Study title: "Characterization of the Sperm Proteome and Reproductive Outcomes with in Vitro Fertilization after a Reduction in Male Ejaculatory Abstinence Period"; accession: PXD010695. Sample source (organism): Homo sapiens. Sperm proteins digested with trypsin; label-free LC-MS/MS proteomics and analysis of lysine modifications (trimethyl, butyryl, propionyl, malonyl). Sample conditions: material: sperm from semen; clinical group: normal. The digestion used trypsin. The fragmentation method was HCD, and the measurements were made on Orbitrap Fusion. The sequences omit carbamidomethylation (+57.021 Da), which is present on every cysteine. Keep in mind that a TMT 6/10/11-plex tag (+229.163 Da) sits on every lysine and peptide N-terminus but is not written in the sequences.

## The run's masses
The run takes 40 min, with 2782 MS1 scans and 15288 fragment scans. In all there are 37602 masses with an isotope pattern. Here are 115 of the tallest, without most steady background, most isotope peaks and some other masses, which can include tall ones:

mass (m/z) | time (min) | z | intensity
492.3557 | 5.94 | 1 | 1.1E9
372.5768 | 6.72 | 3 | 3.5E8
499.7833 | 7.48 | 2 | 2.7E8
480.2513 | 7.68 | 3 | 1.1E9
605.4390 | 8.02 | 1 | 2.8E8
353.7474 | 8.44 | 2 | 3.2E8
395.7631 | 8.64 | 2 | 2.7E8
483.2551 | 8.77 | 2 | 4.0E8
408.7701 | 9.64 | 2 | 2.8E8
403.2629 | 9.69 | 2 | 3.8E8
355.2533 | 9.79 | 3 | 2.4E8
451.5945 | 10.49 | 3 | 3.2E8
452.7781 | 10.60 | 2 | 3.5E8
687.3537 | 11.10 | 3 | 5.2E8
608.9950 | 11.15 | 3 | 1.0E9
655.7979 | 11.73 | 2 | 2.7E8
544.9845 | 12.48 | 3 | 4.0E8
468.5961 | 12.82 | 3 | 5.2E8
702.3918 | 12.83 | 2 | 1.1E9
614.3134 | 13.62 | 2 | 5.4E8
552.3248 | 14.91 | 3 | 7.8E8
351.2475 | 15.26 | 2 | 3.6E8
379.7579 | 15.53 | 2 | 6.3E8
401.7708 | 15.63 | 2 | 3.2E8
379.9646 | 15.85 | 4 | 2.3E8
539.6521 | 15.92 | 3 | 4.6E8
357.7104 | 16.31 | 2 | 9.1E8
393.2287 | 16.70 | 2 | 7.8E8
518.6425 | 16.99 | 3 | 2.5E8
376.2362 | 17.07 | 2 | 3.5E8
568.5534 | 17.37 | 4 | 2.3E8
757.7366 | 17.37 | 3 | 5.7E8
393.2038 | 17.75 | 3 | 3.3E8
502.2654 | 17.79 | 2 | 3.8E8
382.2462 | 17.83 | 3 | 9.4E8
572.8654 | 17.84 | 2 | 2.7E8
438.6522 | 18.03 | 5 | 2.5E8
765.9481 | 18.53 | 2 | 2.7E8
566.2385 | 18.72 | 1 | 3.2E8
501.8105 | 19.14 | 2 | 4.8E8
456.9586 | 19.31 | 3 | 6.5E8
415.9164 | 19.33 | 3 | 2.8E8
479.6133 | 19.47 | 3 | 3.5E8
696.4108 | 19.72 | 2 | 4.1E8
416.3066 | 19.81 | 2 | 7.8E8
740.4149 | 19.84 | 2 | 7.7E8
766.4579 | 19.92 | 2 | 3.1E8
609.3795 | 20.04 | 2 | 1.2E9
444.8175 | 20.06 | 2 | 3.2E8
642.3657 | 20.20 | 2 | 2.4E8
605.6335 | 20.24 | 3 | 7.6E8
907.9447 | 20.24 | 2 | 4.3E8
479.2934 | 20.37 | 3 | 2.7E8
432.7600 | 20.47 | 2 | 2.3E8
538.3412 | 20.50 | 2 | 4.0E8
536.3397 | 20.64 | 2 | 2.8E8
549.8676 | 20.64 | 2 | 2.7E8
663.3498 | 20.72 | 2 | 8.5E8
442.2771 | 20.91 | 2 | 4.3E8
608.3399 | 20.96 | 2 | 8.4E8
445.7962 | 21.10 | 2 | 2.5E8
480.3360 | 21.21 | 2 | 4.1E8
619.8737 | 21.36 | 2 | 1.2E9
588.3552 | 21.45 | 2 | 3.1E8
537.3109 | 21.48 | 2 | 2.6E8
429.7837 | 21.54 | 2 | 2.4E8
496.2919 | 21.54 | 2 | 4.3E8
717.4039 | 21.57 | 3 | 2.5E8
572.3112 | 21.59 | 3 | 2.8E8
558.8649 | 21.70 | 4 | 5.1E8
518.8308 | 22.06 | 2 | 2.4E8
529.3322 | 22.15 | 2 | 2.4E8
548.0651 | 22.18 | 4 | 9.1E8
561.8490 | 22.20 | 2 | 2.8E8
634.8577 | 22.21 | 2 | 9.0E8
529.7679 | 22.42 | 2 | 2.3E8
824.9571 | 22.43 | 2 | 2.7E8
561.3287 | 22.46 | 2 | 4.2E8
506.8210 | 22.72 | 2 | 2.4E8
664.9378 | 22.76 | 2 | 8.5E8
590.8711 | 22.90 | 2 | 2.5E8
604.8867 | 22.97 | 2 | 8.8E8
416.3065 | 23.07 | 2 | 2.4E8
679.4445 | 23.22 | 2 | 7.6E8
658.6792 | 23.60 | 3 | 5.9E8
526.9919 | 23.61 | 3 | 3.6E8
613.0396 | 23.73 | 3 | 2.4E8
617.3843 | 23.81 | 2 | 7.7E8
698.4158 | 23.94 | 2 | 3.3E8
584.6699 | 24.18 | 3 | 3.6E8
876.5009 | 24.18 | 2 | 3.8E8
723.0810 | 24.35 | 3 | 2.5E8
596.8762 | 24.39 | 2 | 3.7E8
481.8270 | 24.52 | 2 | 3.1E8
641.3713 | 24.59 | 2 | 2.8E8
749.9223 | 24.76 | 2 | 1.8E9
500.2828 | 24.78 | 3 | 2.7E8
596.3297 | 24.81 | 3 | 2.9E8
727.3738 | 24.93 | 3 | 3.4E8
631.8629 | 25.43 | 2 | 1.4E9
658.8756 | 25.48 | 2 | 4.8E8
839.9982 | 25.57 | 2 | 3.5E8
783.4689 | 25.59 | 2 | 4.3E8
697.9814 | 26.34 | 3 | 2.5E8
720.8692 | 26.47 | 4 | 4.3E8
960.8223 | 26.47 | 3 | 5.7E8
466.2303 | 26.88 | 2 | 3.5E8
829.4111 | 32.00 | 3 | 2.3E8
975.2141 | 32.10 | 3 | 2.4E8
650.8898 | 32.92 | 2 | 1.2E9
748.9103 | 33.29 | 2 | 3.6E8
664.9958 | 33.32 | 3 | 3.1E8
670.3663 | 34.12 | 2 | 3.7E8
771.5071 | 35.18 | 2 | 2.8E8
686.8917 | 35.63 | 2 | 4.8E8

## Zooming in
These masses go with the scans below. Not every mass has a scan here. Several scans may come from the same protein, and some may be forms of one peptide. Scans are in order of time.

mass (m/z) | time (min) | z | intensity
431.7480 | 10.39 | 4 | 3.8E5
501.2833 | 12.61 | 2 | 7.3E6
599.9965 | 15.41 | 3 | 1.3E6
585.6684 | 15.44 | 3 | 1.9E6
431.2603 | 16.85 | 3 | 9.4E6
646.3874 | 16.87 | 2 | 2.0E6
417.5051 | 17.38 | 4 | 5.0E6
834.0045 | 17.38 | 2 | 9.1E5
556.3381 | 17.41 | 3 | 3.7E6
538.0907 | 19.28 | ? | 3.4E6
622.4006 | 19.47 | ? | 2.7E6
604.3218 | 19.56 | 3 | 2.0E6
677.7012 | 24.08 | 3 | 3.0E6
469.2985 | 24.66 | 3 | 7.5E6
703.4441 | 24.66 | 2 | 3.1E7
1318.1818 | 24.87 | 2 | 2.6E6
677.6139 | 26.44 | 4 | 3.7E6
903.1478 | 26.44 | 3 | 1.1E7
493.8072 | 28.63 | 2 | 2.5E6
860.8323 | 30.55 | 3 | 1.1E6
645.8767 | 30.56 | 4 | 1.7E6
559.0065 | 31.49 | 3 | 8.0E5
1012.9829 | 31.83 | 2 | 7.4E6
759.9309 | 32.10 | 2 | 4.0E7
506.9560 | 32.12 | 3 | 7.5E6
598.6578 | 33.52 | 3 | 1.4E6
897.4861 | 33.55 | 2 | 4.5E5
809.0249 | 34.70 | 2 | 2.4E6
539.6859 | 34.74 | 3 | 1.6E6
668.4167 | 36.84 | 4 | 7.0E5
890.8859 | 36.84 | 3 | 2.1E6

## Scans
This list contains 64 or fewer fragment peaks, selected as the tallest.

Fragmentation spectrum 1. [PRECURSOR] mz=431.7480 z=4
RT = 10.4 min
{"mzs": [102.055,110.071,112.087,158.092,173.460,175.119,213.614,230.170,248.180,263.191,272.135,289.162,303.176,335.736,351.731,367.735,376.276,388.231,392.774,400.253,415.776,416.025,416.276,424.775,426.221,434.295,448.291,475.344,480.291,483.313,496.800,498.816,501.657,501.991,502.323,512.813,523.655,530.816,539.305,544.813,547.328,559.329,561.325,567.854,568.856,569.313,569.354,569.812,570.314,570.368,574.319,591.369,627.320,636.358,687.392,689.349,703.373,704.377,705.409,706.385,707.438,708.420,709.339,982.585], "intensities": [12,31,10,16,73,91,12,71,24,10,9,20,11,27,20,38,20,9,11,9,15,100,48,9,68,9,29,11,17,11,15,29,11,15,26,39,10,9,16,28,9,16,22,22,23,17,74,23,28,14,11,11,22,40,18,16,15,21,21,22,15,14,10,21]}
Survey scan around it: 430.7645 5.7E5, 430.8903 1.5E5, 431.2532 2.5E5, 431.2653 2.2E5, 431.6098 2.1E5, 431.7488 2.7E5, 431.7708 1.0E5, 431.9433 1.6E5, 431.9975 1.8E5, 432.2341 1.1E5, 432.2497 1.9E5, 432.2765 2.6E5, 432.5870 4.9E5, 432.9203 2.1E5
Leading candidate: M[Oxidation]KPQEPIHNR
Confidence in the match: confident, 99%
Matched peaks: immonium E (102.06); immonium H (110.07); immonium R-NH3 (112.09); y1-NH3 (158.09); y1 (175.12); y3^2 (213.61); intact tag (230.17); y2-NH3 (272.14); y2 (289.16); b2^2 (367.74); y3 (426.22); b4^2 (480.29); y4 (539.31); b5^2 (544.81); y5 (636.36)

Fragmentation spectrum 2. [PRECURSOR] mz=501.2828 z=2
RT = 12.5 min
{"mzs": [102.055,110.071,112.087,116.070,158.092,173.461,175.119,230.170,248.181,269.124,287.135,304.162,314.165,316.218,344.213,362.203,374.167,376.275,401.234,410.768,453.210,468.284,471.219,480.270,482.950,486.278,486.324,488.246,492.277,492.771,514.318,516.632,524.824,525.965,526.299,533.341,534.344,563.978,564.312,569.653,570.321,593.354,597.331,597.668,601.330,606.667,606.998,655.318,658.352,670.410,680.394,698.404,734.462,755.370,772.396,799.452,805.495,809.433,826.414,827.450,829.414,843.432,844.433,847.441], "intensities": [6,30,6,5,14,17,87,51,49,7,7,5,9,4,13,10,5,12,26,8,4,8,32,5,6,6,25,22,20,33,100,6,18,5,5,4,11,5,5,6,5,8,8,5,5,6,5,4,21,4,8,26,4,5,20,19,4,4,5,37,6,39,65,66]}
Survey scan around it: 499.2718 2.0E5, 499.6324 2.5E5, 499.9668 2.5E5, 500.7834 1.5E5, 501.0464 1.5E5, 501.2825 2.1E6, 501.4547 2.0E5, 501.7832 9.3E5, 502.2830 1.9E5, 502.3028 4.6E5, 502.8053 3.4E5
Leading candidate: NGLPSER
Confidence in the match: confident, 98%
Matched peaks: immonium E (102.06); immonium R-NH3 (112.09); y1-NH3 (158.09); y1 (175.12); intact tag (230.17); y2-NH3 (287.14); y2 (304.16); a1 (316.22); b1 (344.21); y3-NH3 (374.17); b2 (401.23); y4-NH3 (471.22); a3 (486.32); y4 (488.25); precursor-H2O^2 (492.28); precursor-NH3^2 (492.77); b3 (514.32); y5 (601.33); y6 (658.35); a5 (670.41); b5-H2O (680.39); b5 (698.40); a6 (799.45); b6-H2O (809.43); b6 (827.45)

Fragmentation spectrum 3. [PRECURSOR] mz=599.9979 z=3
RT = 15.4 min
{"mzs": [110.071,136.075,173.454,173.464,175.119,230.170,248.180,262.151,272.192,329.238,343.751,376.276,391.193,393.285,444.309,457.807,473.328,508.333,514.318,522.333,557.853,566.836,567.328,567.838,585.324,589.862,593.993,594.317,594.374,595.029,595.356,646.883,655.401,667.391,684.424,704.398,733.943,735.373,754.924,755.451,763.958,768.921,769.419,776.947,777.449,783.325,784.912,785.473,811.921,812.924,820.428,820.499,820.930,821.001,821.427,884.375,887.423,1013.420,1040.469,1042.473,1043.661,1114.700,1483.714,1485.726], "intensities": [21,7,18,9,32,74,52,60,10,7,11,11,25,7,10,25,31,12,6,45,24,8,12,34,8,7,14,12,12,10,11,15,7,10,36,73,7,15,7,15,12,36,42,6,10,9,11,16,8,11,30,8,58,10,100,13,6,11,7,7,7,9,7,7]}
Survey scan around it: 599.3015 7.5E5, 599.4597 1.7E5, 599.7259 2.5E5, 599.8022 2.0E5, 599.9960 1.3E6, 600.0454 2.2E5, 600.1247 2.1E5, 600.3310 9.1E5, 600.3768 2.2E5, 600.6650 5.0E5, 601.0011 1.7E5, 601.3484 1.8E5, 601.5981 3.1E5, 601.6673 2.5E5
Leading candidate: VKVETYNDESR
Confidence in the match: confident, 99%
Matched peaks: immonium Y (136.08); y1 (175.12); intact tag (230.17); y2 (262.15); b1 (329.24); b2^2 (343.75); y3 (391.19); b3^2 (393.29); b4^2 (457.81); b5^2 (508.33); b6^2 (589.86); precursor-H2O^3 (593.99); precursor-NH3^3 (594.32); b7^2 (646.88); b8^2 (704.40); y10^2 (735.37); b9^2 (768.92); b9^2+i (769.42); y6 (783.33); y7 (884.38); y8 (1013.42)

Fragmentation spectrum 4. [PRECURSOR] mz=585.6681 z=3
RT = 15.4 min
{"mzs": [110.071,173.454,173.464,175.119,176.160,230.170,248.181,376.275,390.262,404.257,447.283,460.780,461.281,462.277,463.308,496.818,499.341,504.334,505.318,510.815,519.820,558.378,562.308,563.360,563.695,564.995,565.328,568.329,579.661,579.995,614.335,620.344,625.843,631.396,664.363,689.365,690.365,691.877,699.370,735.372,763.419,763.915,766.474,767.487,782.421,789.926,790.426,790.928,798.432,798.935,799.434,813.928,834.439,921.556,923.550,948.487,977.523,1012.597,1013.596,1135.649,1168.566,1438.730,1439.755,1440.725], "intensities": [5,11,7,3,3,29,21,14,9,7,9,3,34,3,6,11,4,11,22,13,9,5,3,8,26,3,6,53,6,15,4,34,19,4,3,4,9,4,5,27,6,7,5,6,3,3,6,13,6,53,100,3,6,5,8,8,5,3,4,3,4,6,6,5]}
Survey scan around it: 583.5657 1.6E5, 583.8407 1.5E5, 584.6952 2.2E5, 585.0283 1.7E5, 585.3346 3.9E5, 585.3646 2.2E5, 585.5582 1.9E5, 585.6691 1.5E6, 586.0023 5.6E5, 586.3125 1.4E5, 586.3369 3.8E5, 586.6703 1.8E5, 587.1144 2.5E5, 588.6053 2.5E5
Leading candidate: KGYNVN[Deamidated]DEK
Confidence in the match: confident, 99%
Matched peaks: intact tag (230.17); y1 (376.28); b3^2 (404.26); b4^2 (461.28); y2 (505.32); b5^2 (510.82); b6^2 (568.33); precursor-H2O^3 (579.66); precursor-NH3^3 (580.00); y3 (620.34); b7^2 (625.84); b8^2 (690.37); y4 (735.37); y5 (834.44); b4 (921.56); y6 (948.49); b6 (1135.65); y8 (1168.57)

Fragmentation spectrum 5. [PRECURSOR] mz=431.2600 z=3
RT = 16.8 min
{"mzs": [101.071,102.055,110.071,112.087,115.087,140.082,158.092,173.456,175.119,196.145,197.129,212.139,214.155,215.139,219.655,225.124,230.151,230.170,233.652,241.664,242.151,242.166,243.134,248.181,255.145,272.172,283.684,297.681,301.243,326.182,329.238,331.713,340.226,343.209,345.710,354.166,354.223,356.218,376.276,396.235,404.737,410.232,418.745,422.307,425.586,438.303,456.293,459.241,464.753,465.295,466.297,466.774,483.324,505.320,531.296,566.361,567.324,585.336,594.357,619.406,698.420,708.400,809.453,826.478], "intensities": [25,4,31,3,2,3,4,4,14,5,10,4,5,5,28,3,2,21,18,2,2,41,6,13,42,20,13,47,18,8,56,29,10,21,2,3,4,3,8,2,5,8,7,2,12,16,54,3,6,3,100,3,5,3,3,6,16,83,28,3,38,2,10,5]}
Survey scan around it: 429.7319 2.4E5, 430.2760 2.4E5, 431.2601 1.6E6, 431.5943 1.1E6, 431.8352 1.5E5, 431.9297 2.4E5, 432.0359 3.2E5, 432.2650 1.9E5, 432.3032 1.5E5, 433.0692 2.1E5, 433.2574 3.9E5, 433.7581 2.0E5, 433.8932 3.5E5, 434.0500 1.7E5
Leading candidate: VHQIELAPR
Confidence in the match: confident, 99%
Matched peaks: immonium Q (101.07); immonium E (102.06); immonium H (110.07); immonium R-NH3 (112.09); y1-NH3 (158.09); y1 (175.12); internal QI-CO (214.16); internal IE-CO (215.14); internal IE-H2O (225.12); intact tag (230.17); b2^2 (233.65); internal QI (242.15); internal IE (243.13); y2-NH3 (255.15); y2 (272.17); b3^2 (297.68); a1 (301.24); y3-NH3 (326.18); b1 (329.24); y3 (343.21); b4-NH3^2 (345.71); b4^2 (354.22); internal IEL (356.22); y7-H2O^2 (404.74); b5-NH3^2 (410.23); b5^2 (418.75); precursor-NH3^3 (425.59); a2 (438.30); y4 (456.29); b2 (466.30); b6-NH3^2 (466.77); a3 (566.36); y5-H2O (567.32); y5 (585.34); b3 (594.36); y6 (698.42); y7-NH3 (809.45); y7 (826.48)

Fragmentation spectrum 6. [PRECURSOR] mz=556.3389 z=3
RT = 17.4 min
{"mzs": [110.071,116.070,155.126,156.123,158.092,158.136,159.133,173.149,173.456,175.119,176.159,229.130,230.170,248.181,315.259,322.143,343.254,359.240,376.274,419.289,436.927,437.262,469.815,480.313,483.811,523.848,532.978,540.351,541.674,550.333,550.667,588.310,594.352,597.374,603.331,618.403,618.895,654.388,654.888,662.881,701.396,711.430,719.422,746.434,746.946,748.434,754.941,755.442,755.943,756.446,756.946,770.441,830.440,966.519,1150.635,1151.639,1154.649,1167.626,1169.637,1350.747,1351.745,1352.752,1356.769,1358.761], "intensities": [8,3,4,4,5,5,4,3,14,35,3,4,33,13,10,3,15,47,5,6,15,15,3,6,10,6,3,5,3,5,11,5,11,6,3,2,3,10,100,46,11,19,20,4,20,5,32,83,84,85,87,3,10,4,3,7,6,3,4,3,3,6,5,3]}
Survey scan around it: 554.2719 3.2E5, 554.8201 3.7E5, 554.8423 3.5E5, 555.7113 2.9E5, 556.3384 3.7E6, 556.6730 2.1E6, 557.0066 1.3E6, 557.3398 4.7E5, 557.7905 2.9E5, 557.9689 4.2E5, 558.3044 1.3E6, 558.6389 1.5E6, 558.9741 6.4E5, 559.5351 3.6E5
Leading candidate: IHKELNDLAR
Confidence in the match: confident, 99%
Matched peaks: immonium H (110.07); y1-NH3 (158.09); y1 (175.12); y2-NH3 (229.13); intact tag (230.17); a1 (315.26); b1 (343.25); y3 (359.24); b3^2 (419.29); b2 (480.31); b4^2 (483.81); b5^2 (540.35); precursor-H2O^3 (550.33); precursor-NH3^3 (550.67); y5 (588.31); y8^2 (594.35); b6^2 (597.37); b7^2 (654.89); y9^2 (662.88); y6 (701.40); b8^2 (711.43); b9^2 (746.95); y7 (830.44)

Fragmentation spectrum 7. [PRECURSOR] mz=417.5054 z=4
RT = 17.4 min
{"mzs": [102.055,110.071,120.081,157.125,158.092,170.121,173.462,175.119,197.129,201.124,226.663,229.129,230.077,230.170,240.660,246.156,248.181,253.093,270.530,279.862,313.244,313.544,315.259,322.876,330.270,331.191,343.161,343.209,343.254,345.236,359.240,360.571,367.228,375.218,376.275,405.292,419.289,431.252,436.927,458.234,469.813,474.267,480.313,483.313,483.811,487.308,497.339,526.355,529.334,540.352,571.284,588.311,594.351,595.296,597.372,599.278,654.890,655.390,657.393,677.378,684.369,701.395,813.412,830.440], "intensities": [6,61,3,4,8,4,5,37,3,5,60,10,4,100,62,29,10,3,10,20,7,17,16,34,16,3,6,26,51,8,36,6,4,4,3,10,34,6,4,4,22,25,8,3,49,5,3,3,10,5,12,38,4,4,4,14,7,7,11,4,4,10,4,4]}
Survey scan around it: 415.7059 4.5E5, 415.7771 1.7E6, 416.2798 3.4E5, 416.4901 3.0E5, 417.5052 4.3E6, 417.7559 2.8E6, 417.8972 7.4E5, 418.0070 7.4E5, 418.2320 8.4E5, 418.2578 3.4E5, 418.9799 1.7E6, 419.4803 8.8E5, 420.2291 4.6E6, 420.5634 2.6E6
Same neutral mass as scan 6, at another charge and at about the same time. The peaks in common include scan 6's b6^2, b7^2, y1, y3, y5, y6, y7 and y8^2.
Leading candidate: IHKELNDLAR
Confidence in the match: confident, 99%
Matched peaks: immonium E (102.06); immonium H (110.07); y1-NH3 (158.09); y1 (175.12); y2-NH3 (229.13); internal ND (230.08); intact tag (230.17); b2^2 (240.66); y2 (246.16); b3^3 (279.86); a1 (315.26); b4^3 (322.88); internal LND (343.16); b1 (343.25); y3 (359.24); b5^3 (360.57); b3^2 (419.29); b7^3 (436.93); y4 (474.27); b2 (480.31); b4^2 (483.81); internal KE (487.31); b5^2 (540.35); y5-NH3 (571.28); y5 (588.31); y8^2 (594.35); b6^2 (597.37); b7^2 (654.89); b7^2+i (655.39); y6-NH3 (684.37); y6 (701.40); y7-NH3 (813.41); y7 (830.44)

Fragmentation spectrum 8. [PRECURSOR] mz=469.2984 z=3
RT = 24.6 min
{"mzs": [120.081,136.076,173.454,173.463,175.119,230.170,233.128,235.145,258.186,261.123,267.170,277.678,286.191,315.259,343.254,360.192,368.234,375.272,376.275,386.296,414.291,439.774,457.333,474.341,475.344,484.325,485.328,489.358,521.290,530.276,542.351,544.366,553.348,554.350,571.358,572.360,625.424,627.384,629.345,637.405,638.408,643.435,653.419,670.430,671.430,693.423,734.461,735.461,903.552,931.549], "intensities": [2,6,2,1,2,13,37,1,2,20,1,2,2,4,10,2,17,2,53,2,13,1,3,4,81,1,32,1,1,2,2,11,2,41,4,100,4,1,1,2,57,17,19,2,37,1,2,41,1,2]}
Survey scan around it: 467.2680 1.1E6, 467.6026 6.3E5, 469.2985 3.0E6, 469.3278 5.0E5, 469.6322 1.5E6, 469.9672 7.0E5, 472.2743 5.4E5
Leading candidate: LAASVPYVK
Confidence in the match: confident, 99%
Matched peaks: immonium Y (136.08); intact tag (230.17); internal PY-CO (233.13); internal PY (261.12); a1 (315.26); b1 (343.25); internal VPY (360.19); y4^2 (368.23); y1 (376.28); a2 (386.30); b2 (414.29); a3 (457.33); y2 (475.34); b3 (485.33); a4 (544.37); b4-H2O (554.35); b4 (572.36); y3 (638.41); a5 (643.44); b5-H2O (653.42); b5 (671.43); y4 (735.46); y6-H2O (903.55); b7 (931.55)

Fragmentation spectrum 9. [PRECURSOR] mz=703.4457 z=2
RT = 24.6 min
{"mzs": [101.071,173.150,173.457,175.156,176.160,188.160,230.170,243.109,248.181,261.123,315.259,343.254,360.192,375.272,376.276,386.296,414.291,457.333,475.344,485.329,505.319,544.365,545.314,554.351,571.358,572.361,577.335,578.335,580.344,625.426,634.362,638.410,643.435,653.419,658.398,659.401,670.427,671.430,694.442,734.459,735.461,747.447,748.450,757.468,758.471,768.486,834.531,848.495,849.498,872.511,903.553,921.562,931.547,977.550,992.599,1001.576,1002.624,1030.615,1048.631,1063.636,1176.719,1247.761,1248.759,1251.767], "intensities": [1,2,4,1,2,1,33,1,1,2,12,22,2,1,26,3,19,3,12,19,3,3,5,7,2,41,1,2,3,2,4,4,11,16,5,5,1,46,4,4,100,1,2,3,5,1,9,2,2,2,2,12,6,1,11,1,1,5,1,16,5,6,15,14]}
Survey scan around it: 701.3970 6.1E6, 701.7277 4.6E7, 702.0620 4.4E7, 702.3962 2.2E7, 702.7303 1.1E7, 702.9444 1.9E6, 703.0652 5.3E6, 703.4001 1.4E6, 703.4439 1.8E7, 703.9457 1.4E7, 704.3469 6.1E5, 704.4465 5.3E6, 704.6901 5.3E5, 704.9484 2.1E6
Same neutral mass as scan 8, in a different charge state and at about the same time. Shared peaks include that scan's b3, b4, b5, b7, y1, y2, y3 and y4.
Leading candidate: LAASVPYVK
Confidence in the match: confident, 99%
Matched peaks: intact tag (230.17); internal PY (261.12); a1 (315.26); b1 (343.25); internal VPY (360.19); y1 (376.28); a2 (386.30); b2 (414.29); a3 (457.33); y2 (475.34); b3 (485.33); a4 (544.37); b4-H2O (554.35); b4 (572.36); y3 (638.41); a5 (643.44); b5-H2O (653.42); b5 (671.43); precursor-H2O^2 (694.44); y4 (735.46); b6 (768.49); y5 (834.53); y6-H2O (903.55); y6 (921.56); b7 (931.55); y7 (992.60); a8 (1002.62); b8 (1030.62); y8 (1063.64)

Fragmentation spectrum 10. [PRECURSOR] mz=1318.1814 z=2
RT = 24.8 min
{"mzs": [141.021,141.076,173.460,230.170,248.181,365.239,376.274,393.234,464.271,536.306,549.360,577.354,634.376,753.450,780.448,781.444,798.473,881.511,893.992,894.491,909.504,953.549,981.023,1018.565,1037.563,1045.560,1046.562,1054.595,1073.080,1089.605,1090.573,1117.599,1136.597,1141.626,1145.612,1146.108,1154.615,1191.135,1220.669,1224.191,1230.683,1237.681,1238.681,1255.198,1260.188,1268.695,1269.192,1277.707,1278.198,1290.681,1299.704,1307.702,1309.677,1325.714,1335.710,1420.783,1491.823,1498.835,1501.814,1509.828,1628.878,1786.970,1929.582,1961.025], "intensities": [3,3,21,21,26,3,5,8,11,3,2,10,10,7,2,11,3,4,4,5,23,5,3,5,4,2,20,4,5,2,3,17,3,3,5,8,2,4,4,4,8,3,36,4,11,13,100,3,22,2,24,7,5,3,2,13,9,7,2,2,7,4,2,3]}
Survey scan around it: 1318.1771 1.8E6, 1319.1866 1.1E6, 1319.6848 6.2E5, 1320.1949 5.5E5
Leading candidate: none found

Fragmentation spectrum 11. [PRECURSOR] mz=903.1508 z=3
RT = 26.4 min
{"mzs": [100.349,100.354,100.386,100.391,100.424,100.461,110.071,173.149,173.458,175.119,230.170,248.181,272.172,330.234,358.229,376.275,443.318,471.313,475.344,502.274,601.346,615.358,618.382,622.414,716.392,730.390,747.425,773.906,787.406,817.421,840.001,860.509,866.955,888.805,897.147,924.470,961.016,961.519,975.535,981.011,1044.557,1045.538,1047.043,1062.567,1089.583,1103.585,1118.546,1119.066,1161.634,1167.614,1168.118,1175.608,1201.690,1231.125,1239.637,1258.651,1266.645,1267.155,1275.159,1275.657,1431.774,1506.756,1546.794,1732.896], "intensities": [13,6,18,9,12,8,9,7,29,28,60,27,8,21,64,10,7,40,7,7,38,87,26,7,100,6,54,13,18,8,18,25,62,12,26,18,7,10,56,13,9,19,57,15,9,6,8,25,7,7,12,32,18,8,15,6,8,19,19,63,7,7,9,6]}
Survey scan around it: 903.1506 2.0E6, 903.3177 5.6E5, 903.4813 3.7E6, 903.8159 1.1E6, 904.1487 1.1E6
Leading candidate: QLFEIDSVDTEGKGDIQQAR
Confidence in the match: confident, 99%
Matched peaks: y1 (175.12); intact tag (230.17); a1 (330.23); b1 (358.23); a2 (443.32); b2 (471.31); y4 (502.27); y9^2 (601.35); y5 (615.36); b3 (618.38); y11^2 (716.39); y6 (730.39); b4 (747.43); y12^2 (773.91); y7 (787.41); b5 (860.51); y14^2 (866.96); precursor-H2O^3 (897.15); y15^2 (924.47); b13^2 (961.02); b13^2+i (961.52); b6 (975.54); y16^2 (981.01); b7-H2O (1044.56); y17^2 (1045.54); b15^2 (1047.04); b7 (1062.57); b16^2 (1103.59); y18^2 (1119.07); b8 (1161.63); b17^2 (1167.61); b17^2+i (1168.12); y19^2 (1175.61); y9 (1201.69); b9-H2O (1258.65); b19^2 (1267.16); y11 (1431.77); b11 (1506.76); y12 (1546.79); y14 (1732.90)

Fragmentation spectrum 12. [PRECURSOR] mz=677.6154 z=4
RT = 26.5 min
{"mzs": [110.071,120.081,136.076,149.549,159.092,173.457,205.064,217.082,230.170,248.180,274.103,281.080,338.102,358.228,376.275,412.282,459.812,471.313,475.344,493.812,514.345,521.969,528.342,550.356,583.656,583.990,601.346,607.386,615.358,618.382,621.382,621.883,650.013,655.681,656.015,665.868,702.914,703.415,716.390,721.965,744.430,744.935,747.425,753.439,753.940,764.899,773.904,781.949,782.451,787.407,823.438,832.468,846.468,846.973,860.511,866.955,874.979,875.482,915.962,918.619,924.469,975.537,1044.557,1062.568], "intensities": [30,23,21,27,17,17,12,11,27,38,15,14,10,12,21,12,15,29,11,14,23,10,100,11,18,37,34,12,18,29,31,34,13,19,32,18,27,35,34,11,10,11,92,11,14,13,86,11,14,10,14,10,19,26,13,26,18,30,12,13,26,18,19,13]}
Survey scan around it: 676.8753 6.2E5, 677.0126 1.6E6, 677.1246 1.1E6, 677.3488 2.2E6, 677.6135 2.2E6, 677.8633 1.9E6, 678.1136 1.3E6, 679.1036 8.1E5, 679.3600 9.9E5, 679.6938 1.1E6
The same neutral mass as scan 11, in a different charge state and at about the same time. Recurring here: that scan's b7, y5, y7, y9^2, y11^2, y12^2, y14^2 and y15^2.
Leading candidate: QLFEIDSVDTEGKGDIQQAR
Confidence in the match: confident, 99%
Matched peaks: immonium F (120.08); intact tag (230.17); b1 (358.23); b2 (471.31); y9^2 (601.35); y5 (615.36); b3 (618.38); y10^2 (665.87); y11^2 (716.39); b4 (747.43); y12-H2O^2 (764.90); y12^2 (773.90); y7 (787.41); y13^2 (823.44); b5 (860.51); y14^2 (866.96); y15-NH3^2 (915.96); y15^2 (924.47); b6 (975.54); b7-H2O (1044.56); b7 (1062.57)

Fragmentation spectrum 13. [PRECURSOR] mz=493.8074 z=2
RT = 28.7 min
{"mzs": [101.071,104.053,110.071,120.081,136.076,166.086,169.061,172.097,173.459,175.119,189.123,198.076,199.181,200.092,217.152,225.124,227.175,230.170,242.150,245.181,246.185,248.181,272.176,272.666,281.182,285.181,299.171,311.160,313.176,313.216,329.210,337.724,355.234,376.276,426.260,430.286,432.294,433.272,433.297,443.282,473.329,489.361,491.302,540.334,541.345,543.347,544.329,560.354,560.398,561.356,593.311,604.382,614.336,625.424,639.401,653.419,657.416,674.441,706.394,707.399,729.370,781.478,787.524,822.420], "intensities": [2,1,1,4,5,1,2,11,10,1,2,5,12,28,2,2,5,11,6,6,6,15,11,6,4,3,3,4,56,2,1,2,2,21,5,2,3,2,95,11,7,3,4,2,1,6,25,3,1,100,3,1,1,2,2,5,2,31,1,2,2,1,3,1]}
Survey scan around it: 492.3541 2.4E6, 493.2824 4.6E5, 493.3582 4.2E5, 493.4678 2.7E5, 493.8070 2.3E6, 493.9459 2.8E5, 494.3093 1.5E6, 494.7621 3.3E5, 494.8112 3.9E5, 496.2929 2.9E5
Leading candidate: none found

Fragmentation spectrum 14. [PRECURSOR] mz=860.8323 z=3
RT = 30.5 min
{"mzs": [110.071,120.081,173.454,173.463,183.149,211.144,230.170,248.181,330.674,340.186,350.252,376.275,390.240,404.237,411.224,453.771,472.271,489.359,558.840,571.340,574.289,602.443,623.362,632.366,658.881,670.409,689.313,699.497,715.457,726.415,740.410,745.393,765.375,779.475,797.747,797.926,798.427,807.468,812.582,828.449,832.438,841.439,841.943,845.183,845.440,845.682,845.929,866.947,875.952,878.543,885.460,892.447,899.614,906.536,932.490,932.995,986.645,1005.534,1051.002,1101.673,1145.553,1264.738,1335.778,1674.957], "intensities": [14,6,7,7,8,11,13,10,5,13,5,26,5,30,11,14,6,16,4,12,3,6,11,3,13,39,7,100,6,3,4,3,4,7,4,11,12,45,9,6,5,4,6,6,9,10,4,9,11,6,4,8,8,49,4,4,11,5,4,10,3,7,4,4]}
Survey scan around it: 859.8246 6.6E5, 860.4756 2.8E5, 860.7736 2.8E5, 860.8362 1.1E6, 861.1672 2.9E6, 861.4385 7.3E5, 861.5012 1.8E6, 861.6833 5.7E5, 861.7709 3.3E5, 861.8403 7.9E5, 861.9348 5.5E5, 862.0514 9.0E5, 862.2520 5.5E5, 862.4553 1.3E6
Leading candidate: NQVVHVPLEAYDSSLPLIK
Confidence in the match: confident, 99%
Matched peaks: immonium H (110.07); internal PL-CO (183.15); internal PL (211.14); intact tag (230.17); internal PLE (340.19); y4^2 (350.25); y1 (376.28); b5^2 (404.24); internal PLEA (411.22); b6^2 (453.77); b2 (472.27); y2 (489.36); b8^2 (558.84); b3 (571.34); internal PLEAY (574.29); y3 (602.44); b9^2 (623.36); b10^2 (658.88); b4 (670.41); internal PLEAYD (689.31); y4 (699.50); b11^2 (740.41); a5 (779.48); b12^2 (797.93); b12^2+i (798.43); b5 (807.47); y5 (812.58); b13-H2O^2 (832.44); b13^2 (841.44); b13^2+i (841.94); b14-H2O^2 (875.95); a6 (878.54); y6 (899.61); b6 (906.54); b15-H2O^2 (932.49); b15-NH3^2 (933.00); y7 (986.65); y8 (1101.67); y9 (1264.74); y10 (1335.78); y13 (1674.96)

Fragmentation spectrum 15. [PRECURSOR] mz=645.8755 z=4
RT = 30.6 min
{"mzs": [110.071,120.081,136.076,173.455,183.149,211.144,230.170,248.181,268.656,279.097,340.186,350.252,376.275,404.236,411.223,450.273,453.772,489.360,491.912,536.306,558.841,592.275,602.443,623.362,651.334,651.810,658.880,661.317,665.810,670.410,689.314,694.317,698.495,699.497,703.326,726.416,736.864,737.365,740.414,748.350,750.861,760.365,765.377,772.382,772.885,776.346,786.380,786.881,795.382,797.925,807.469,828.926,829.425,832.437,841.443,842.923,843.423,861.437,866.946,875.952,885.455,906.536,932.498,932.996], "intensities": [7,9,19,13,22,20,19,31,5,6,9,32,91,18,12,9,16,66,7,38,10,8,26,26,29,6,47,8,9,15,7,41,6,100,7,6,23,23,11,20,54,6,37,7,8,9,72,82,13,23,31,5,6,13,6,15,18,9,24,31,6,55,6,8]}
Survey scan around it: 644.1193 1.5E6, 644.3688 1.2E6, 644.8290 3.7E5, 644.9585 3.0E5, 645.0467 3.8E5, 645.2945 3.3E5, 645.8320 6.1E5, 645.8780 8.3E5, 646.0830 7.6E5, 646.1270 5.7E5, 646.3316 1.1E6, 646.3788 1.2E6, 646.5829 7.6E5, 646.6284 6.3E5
Same neutral mass as scan 14, at another charge and at about the same time. Shared peaks include that scan's b11^2, b12^2, b13^2, y1, y2, y3, y4 and y4^2.
Leading candidate: NQVVHVPLEAYDSSLPLIK
Confidence in the match: confident, 99%
Matched peaks: immonium H (110.07); immonium Y (136.08); internal PL-CO (183.15); internal PL (211.14); intact tag (230.17); internal YD (279.10); internal PLE (340.19); y4^2 (350.25); y1 (376.28); b5^2 (404.24); internal PLEA (411.22); b6^2 (453.77); y2 (489.36); b8^2 (558.84); y3 (602.44); b9^2 (623.36); b10^2 (658.88); b4 (670.41); internal PLEAYD (689.31); y4 (699.50); b11^2 (740.41); b12^2 (797.93); b5 (807.47); b13-H2O^2 (832.44); b13^2 (841.44); b14-H2O^2 (875.95); b6 (906.54); b15-H2O^2 (932.50); b15-H2O^2+i (933.00)

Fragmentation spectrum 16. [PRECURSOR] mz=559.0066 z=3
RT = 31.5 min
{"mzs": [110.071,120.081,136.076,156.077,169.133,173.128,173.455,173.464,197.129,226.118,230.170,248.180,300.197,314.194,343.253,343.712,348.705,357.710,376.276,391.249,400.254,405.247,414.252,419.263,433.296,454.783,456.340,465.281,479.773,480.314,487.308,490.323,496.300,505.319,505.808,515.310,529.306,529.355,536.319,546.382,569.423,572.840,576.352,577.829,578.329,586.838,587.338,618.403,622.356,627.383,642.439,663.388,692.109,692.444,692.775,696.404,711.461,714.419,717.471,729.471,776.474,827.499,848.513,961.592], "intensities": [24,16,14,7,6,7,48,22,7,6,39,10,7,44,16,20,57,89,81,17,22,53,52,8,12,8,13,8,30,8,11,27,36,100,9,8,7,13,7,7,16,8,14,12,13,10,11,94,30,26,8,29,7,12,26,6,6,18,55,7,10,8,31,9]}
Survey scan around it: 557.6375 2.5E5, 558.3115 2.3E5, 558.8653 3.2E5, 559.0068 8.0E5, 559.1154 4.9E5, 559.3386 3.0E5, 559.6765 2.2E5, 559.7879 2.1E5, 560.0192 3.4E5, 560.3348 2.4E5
Leading candidate: LFHSLMVLEK
Confidence in the match: confident, 99%
Matched peaks: immonium H (110.07); immonium F (120.08); intact tag (230.17); b3^2 (314.19); b1 (343.25); b4-H2O^2 (348.71); b4^2 (357.71); y1 (376.28); b5-H2O^2 (405.25); b5^2 (414.25); b6^2 (479.77); y2-H2O (487.31); b2 (490.32); y2 (505.32); b7^2 (529.31); y3 (618.40); b3 (627.38); b4-H2O (696.40); b4 (714.42); y4 (717.47); b5 (827.50); y5 (848.51); y6 (961.59)

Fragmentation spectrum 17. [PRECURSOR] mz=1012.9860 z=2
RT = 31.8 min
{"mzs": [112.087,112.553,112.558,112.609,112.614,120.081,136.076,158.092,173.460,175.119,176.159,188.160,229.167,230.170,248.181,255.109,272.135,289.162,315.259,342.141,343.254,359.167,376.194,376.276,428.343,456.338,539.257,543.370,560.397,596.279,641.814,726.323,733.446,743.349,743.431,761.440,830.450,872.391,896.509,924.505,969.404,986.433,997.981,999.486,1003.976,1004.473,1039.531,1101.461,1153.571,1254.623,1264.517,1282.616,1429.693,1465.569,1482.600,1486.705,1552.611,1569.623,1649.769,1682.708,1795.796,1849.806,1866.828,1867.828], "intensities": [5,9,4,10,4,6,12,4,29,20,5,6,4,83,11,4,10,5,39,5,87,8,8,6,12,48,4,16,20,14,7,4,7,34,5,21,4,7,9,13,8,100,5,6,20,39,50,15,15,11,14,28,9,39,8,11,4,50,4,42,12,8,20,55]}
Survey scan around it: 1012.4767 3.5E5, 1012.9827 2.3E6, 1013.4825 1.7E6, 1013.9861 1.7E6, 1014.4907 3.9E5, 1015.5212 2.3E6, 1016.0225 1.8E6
Leading candidate: none found

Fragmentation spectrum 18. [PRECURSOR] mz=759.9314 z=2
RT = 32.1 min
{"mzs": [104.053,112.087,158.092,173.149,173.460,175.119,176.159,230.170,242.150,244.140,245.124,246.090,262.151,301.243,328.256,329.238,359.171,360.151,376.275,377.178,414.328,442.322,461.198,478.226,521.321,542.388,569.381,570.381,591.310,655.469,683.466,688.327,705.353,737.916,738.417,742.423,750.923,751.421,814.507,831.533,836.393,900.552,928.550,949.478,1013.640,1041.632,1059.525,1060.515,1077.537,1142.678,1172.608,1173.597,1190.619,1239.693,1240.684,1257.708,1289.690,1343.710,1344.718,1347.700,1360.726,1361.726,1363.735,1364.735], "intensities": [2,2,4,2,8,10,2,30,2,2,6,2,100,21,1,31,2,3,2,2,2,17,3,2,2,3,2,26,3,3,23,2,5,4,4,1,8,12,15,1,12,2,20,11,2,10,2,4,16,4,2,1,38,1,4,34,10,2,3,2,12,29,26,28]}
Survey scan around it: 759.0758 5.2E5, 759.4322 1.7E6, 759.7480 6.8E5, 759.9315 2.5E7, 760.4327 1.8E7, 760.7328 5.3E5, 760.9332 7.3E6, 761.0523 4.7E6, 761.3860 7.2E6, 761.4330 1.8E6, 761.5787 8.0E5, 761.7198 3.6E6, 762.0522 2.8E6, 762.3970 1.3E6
Leading candidate: VLQLMNLTDSR
Confidence in the match: confident, 99%
Matched peaks: immonium M (104.05); immonium R-NH3 (112.09); y1-NH3 (158.09); y1 (175.12); intact tag (230.17); internal LQ (242.15); y2-H2O (244.14); y2-NH3 (245.12); internal MN (246.09); y2 (262.15); a1 (301.24); b1 (329.24); y3-H2O (359.17); y3-NH3 (360.15); y3 (377.18); a2 (414.33); b2 (442.32); y4-NH3 (461.20); y4 (478.23); a3 (542.39); b3 (570.38); y5 (591.31); a4 (655.47); b4 (683.47); y6-NH3 (688.33); y6 (705.35); precursor-H2O^2 (750.92); precursor-NH3^2 (751.42); b5 (814.51); y7 (836.39); a6 (900.55); b6 (928.55); y8 (949.48); a7 (1013.64); b7 (1041.63); y9-H2O (1059.53); y9-NH3 (1060.52); y9 (1077.54); b8 (1142.68); y10-H2O (1172.61); y10-NH3 (1173.60); y10 (1190.62); b9-H2O (1239.69); b9-NH3 (1240.68); b9 (1257.71)

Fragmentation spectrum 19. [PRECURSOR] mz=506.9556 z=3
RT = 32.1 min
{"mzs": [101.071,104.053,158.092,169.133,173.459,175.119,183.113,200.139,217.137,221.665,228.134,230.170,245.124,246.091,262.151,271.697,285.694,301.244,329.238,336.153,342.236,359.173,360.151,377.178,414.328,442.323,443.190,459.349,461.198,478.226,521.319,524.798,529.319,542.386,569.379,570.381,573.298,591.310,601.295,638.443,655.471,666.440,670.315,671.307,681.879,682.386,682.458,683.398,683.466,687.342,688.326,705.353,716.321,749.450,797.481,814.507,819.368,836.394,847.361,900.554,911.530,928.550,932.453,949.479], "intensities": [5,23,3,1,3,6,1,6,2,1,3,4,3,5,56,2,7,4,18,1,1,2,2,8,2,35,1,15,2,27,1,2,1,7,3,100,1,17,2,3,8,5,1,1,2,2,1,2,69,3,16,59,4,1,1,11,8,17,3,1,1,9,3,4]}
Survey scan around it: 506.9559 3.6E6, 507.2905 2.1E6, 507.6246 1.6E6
The same neutral mass as scan 18, at another charge and at about the same time. Recurring here: scan 18's y1, y2, y3, y4, y5, y6, y7 and y8.
Leading candidate: VLQLMNLTDSR
Confidence in the match: confident, 99%
Matched peaks: immonium Q (101.07); immonium M (104.05); y1-NH3 (158.09); y1 (175.12); internal NL-CO (200.14); internal NL (228.13); intact tag (230.17); y2-NH3 (245.12); internal MN (246.09); y2 (262.15); a1 (301.24); b1 (329.24); internal LMN (359.17); y3-NH3 (360.15); y3 (377.18); a2 (414.33); b2 (442.32); y4-NH3 (461.20); y4 (478.23); a3 (542.39); b3 (570.38); y5-H2O (573.30); y5 (591.31); a4 (655.47); b4-NH3 (666.44); b4 (683.47); y6-H2O (687.34); y6-NH3 (688.33); y6 (705.35); b5-NH3 (797.48); b5 (814.51); y7-NH3 (819.37); y7 (836.39); a6 (900.55); b6-NH3 (911.53); b6 (928.55); y8-NH3 (932.45); y8 (949.48)

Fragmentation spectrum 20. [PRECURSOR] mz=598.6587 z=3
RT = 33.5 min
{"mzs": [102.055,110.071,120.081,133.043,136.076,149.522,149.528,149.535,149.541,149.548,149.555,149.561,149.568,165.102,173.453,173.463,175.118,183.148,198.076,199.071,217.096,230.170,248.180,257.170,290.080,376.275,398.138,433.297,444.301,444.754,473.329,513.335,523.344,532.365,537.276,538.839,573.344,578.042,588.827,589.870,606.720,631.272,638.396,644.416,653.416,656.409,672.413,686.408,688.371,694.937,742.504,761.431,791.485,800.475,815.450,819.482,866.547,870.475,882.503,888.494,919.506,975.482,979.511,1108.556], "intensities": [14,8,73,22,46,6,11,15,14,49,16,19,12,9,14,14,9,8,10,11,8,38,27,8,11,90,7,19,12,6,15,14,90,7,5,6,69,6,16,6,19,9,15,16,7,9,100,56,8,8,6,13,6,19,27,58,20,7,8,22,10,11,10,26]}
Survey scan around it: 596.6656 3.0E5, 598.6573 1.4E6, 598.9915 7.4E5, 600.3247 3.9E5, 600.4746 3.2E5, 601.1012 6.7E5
Leading candidate: TIEVFCEYFK
Confidence in the match: confident, 99%
Matched peaks: immonium E (102.06); immonium F (120.08); immonium C(cam) (133.04); immonium Y (136.08); intact tag (230.17); internal CE (290.08); y1 (376.28); b2 (444.30); y2 (523.34); b3 (573.34); a4 (644.42); b4 (672.41); y3 (686.41); a5 (791.49); y4 (815.45); b5 (819.48); y5 (975.48); b6 (979.51); b7 (1108.56)

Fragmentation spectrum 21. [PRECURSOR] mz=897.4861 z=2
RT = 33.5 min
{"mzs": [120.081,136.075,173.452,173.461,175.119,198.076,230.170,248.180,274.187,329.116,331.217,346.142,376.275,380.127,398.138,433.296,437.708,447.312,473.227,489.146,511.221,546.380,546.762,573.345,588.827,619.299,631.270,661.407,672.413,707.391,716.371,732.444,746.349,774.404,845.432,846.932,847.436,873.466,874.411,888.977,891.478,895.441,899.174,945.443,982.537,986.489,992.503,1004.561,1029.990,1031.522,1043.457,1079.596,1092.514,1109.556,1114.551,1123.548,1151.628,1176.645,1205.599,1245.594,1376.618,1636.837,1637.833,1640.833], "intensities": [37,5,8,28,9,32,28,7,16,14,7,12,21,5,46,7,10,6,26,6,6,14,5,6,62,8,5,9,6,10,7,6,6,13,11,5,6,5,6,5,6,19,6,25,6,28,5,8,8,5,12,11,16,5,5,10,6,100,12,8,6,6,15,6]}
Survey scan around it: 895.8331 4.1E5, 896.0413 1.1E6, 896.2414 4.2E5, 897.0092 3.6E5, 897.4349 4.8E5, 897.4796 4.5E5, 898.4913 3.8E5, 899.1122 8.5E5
The same neutral mass as scan 20, at another charge and at about the same time. The peaks in common include that scan's b3, b4 and y1.
Leading candidate: TIEVFCEYFK
Confidence in the match: fairly confident, 90%
Matched peaks: immonium F (120.08); immonium Y (136.08); intact tag (230.17); b1 (331.22); y1 (376.28); b3 (573.35); b4 (672.41); precursor-NH3^2 (888.98)

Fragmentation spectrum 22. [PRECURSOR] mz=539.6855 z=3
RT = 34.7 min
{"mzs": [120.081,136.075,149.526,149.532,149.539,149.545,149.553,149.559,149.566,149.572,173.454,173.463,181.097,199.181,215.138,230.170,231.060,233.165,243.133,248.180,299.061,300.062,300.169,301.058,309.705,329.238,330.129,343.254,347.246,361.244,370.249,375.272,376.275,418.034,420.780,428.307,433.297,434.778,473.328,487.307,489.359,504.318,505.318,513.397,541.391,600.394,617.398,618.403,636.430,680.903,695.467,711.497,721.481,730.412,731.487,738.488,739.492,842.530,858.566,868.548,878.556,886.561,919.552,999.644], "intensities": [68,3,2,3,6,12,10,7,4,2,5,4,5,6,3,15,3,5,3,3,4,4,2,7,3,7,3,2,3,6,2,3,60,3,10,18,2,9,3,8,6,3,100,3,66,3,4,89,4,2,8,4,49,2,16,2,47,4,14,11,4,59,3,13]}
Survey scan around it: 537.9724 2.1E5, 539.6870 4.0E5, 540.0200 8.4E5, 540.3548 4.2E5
Leading candidate: VVLPTFILEK
Confidence in the match: confident, 99%
Matched peaks: immonium F (120.08); internal LE-CO (215.14); intact tag (230.17); internal LE (243.13); y3^2 (309.71); b1 (329.24); y1 (376.28); b2 (428.31); y2-H2O (487.31); y2 (505.32); a3 (513.40); b3 (541.39); y3-H2O (600.39); y3 (618.40); a5 (711.50); b5-H2O (721.48); y4 (731.49); b5 (739.49); a6 (858.57); b6-H2O (868.55); y5 (878.56); b6 (886.56); b7 (999.64)

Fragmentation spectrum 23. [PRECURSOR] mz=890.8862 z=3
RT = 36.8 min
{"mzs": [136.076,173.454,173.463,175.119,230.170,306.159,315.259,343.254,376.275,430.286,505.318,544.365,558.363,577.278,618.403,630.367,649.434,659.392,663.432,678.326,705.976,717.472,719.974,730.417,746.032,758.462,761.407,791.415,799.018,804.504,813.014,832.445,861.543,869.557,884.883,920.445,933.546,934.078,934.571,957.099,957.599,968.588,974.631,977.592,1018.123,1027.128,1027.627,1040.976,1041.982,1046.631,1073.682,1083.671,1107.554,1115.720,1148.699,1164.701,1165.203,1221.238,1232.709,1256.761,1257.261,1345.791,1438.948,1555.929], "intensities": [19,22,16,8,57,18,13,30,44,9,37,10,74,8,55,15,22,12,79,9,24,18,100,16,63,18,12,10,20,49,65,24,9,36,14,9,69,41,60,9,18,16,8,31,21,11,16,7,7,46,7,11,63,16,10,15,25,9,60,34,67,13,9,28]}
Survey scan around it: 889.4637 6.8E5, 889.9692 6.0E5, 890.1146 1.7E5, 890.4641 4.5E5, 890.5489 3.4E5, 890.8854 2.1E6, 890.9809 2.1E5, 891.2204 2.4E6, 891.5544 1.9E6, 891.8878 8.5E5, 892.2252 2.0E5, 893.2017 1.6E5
Leading candidate: LSTQVKPLIWIESVIEK
Confidence in the match: confident, 99%
Matched peaks: intact tag (230.17); a1 (315.26); b1 (343.25); y1 (376.28); b2 (430.29); y2 (505.32); b6^2 (558.36); y3 (618.40); b4 (659.39); b8^2 (663.43); y4 (717.47); b9^2 (719.97); b5 (758.46); y5 (804.50); b10^2 (813.01); b11^2 (869.56); precursor-H2O^3 (884.88); y6 (933.55); b12^2 (934.08); y12^2 (957.10); y12^2+i (957.60); b13-H2O^2 (968.59); b13^2 (977.59); b14-H2O^2 (1018.12); b14^2 (1027.13); b14^2+i (1027.63); y7 (1046.63); b15^2 (1083.67); b6 (1115.72); y16^2 (1164.70); y16^2+i (1165.20); y8 (1232.71); y9 (1345.79); b9 (1438.95); y11 (1555.93)

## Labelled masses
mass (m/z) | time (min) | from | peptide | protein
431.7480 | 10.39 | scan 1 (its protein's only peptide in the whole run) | M[Oxidation]KPQEPIHNR | MTMR2 (rests on one peptide)
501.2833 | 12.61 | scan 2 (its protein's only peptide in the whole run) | NGLPSER | PPEF1 (rests on one peptide)
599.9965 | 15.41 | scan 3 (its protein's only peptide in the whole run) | VKVETYNDESR | RPA1 (rests on one peptide)
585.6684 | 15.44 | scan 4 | KGYNVN[Deamidated]DEK | BASP1
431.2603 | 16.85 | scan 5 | VHQIELAPR | CDC42BPB
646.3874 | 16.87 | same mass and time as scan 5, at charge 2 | VHQIELAPR | CDC42BPB
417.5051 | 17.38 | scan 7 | IHKELNDLAR | UBE2D2
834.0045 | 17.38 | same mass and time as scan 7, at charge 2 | IHKELNDLAR | UBE2D2
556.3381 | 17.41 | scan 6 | IHKELNDLAR | UBE2D2
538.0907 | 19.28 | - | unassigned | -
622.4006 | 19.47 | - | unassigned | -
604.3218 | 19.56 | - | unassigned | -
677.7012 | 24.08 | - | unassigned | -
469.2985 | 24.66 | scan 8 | LAASVPYVK | XPO7
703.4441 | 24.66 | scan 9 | LAASVPYVK | XPO7
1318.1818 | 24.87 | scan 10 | unassigned | -
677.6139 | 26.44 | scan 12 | QLFEIDSVDTEGKGDIQQAR | BAG5
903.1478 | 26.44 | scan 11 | QLFEIDSVDTEGKGDIQQAR | BAG5
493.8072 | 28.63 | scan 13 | unassigned | -
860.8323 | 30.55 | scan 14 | NQVVHVPLEAYDSSLPLIK | CDC42BPB
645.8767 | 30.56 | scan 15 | NQVVHVPLEAYDSSLPLIK | CDC42BPB
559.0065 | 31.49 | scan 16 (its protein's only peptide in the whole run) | LFHSLMVLEK | MAN2A1 (rests on one peptide)
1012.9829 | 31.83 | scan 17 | unassigned | -
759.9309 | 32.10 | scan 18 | VLQLMNLTDSR | XPO7
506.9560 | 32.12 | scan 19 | VLQLMNLTDSR | XPO7
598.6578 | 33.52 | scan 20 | TIEVFCEYFK | AP1M2
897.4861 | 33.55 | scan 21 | TIEVFCEYFK | AP1M2
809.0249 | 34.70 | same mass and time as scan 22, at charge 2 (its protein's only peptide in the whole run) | VVLPTFILEK | OSBPL11 (or a close relative) (rests on one peptide)
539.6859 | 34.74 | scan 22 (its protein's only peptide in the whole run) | VVLPTFILEK | OSBPL11 (or a close relative) (rests on one peptide)
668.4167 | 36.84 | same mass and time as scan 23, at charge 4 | LSTQVKPLIWIESVIEK | AP1M2
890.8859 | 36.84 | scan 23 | LSTQVKPLIWIESVIEK | AP1M2

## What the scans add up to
- Scans 5, 14 and 15: 2 peptides of Serine/threonine-protein kinase MRCK beta (CDC42BPB, Q9Y5S2). These scans cover residues 1223-1241 and 1281-1289 of its 1711 residues.
- Scans 8, 9, 18 and 19: 2 peptides of Exportin-7 (XPO7, Q9UIA9). These scans cover residues 387-395 and 527-537 of its 1087 residues.
- Scans 20, 21 and 23: 2 peptides of AP-1 complex subunit mu-2 (AP1M2, Q9Y6Q5). These scans cover residues 87-96 and 269-285 of its 423 residues.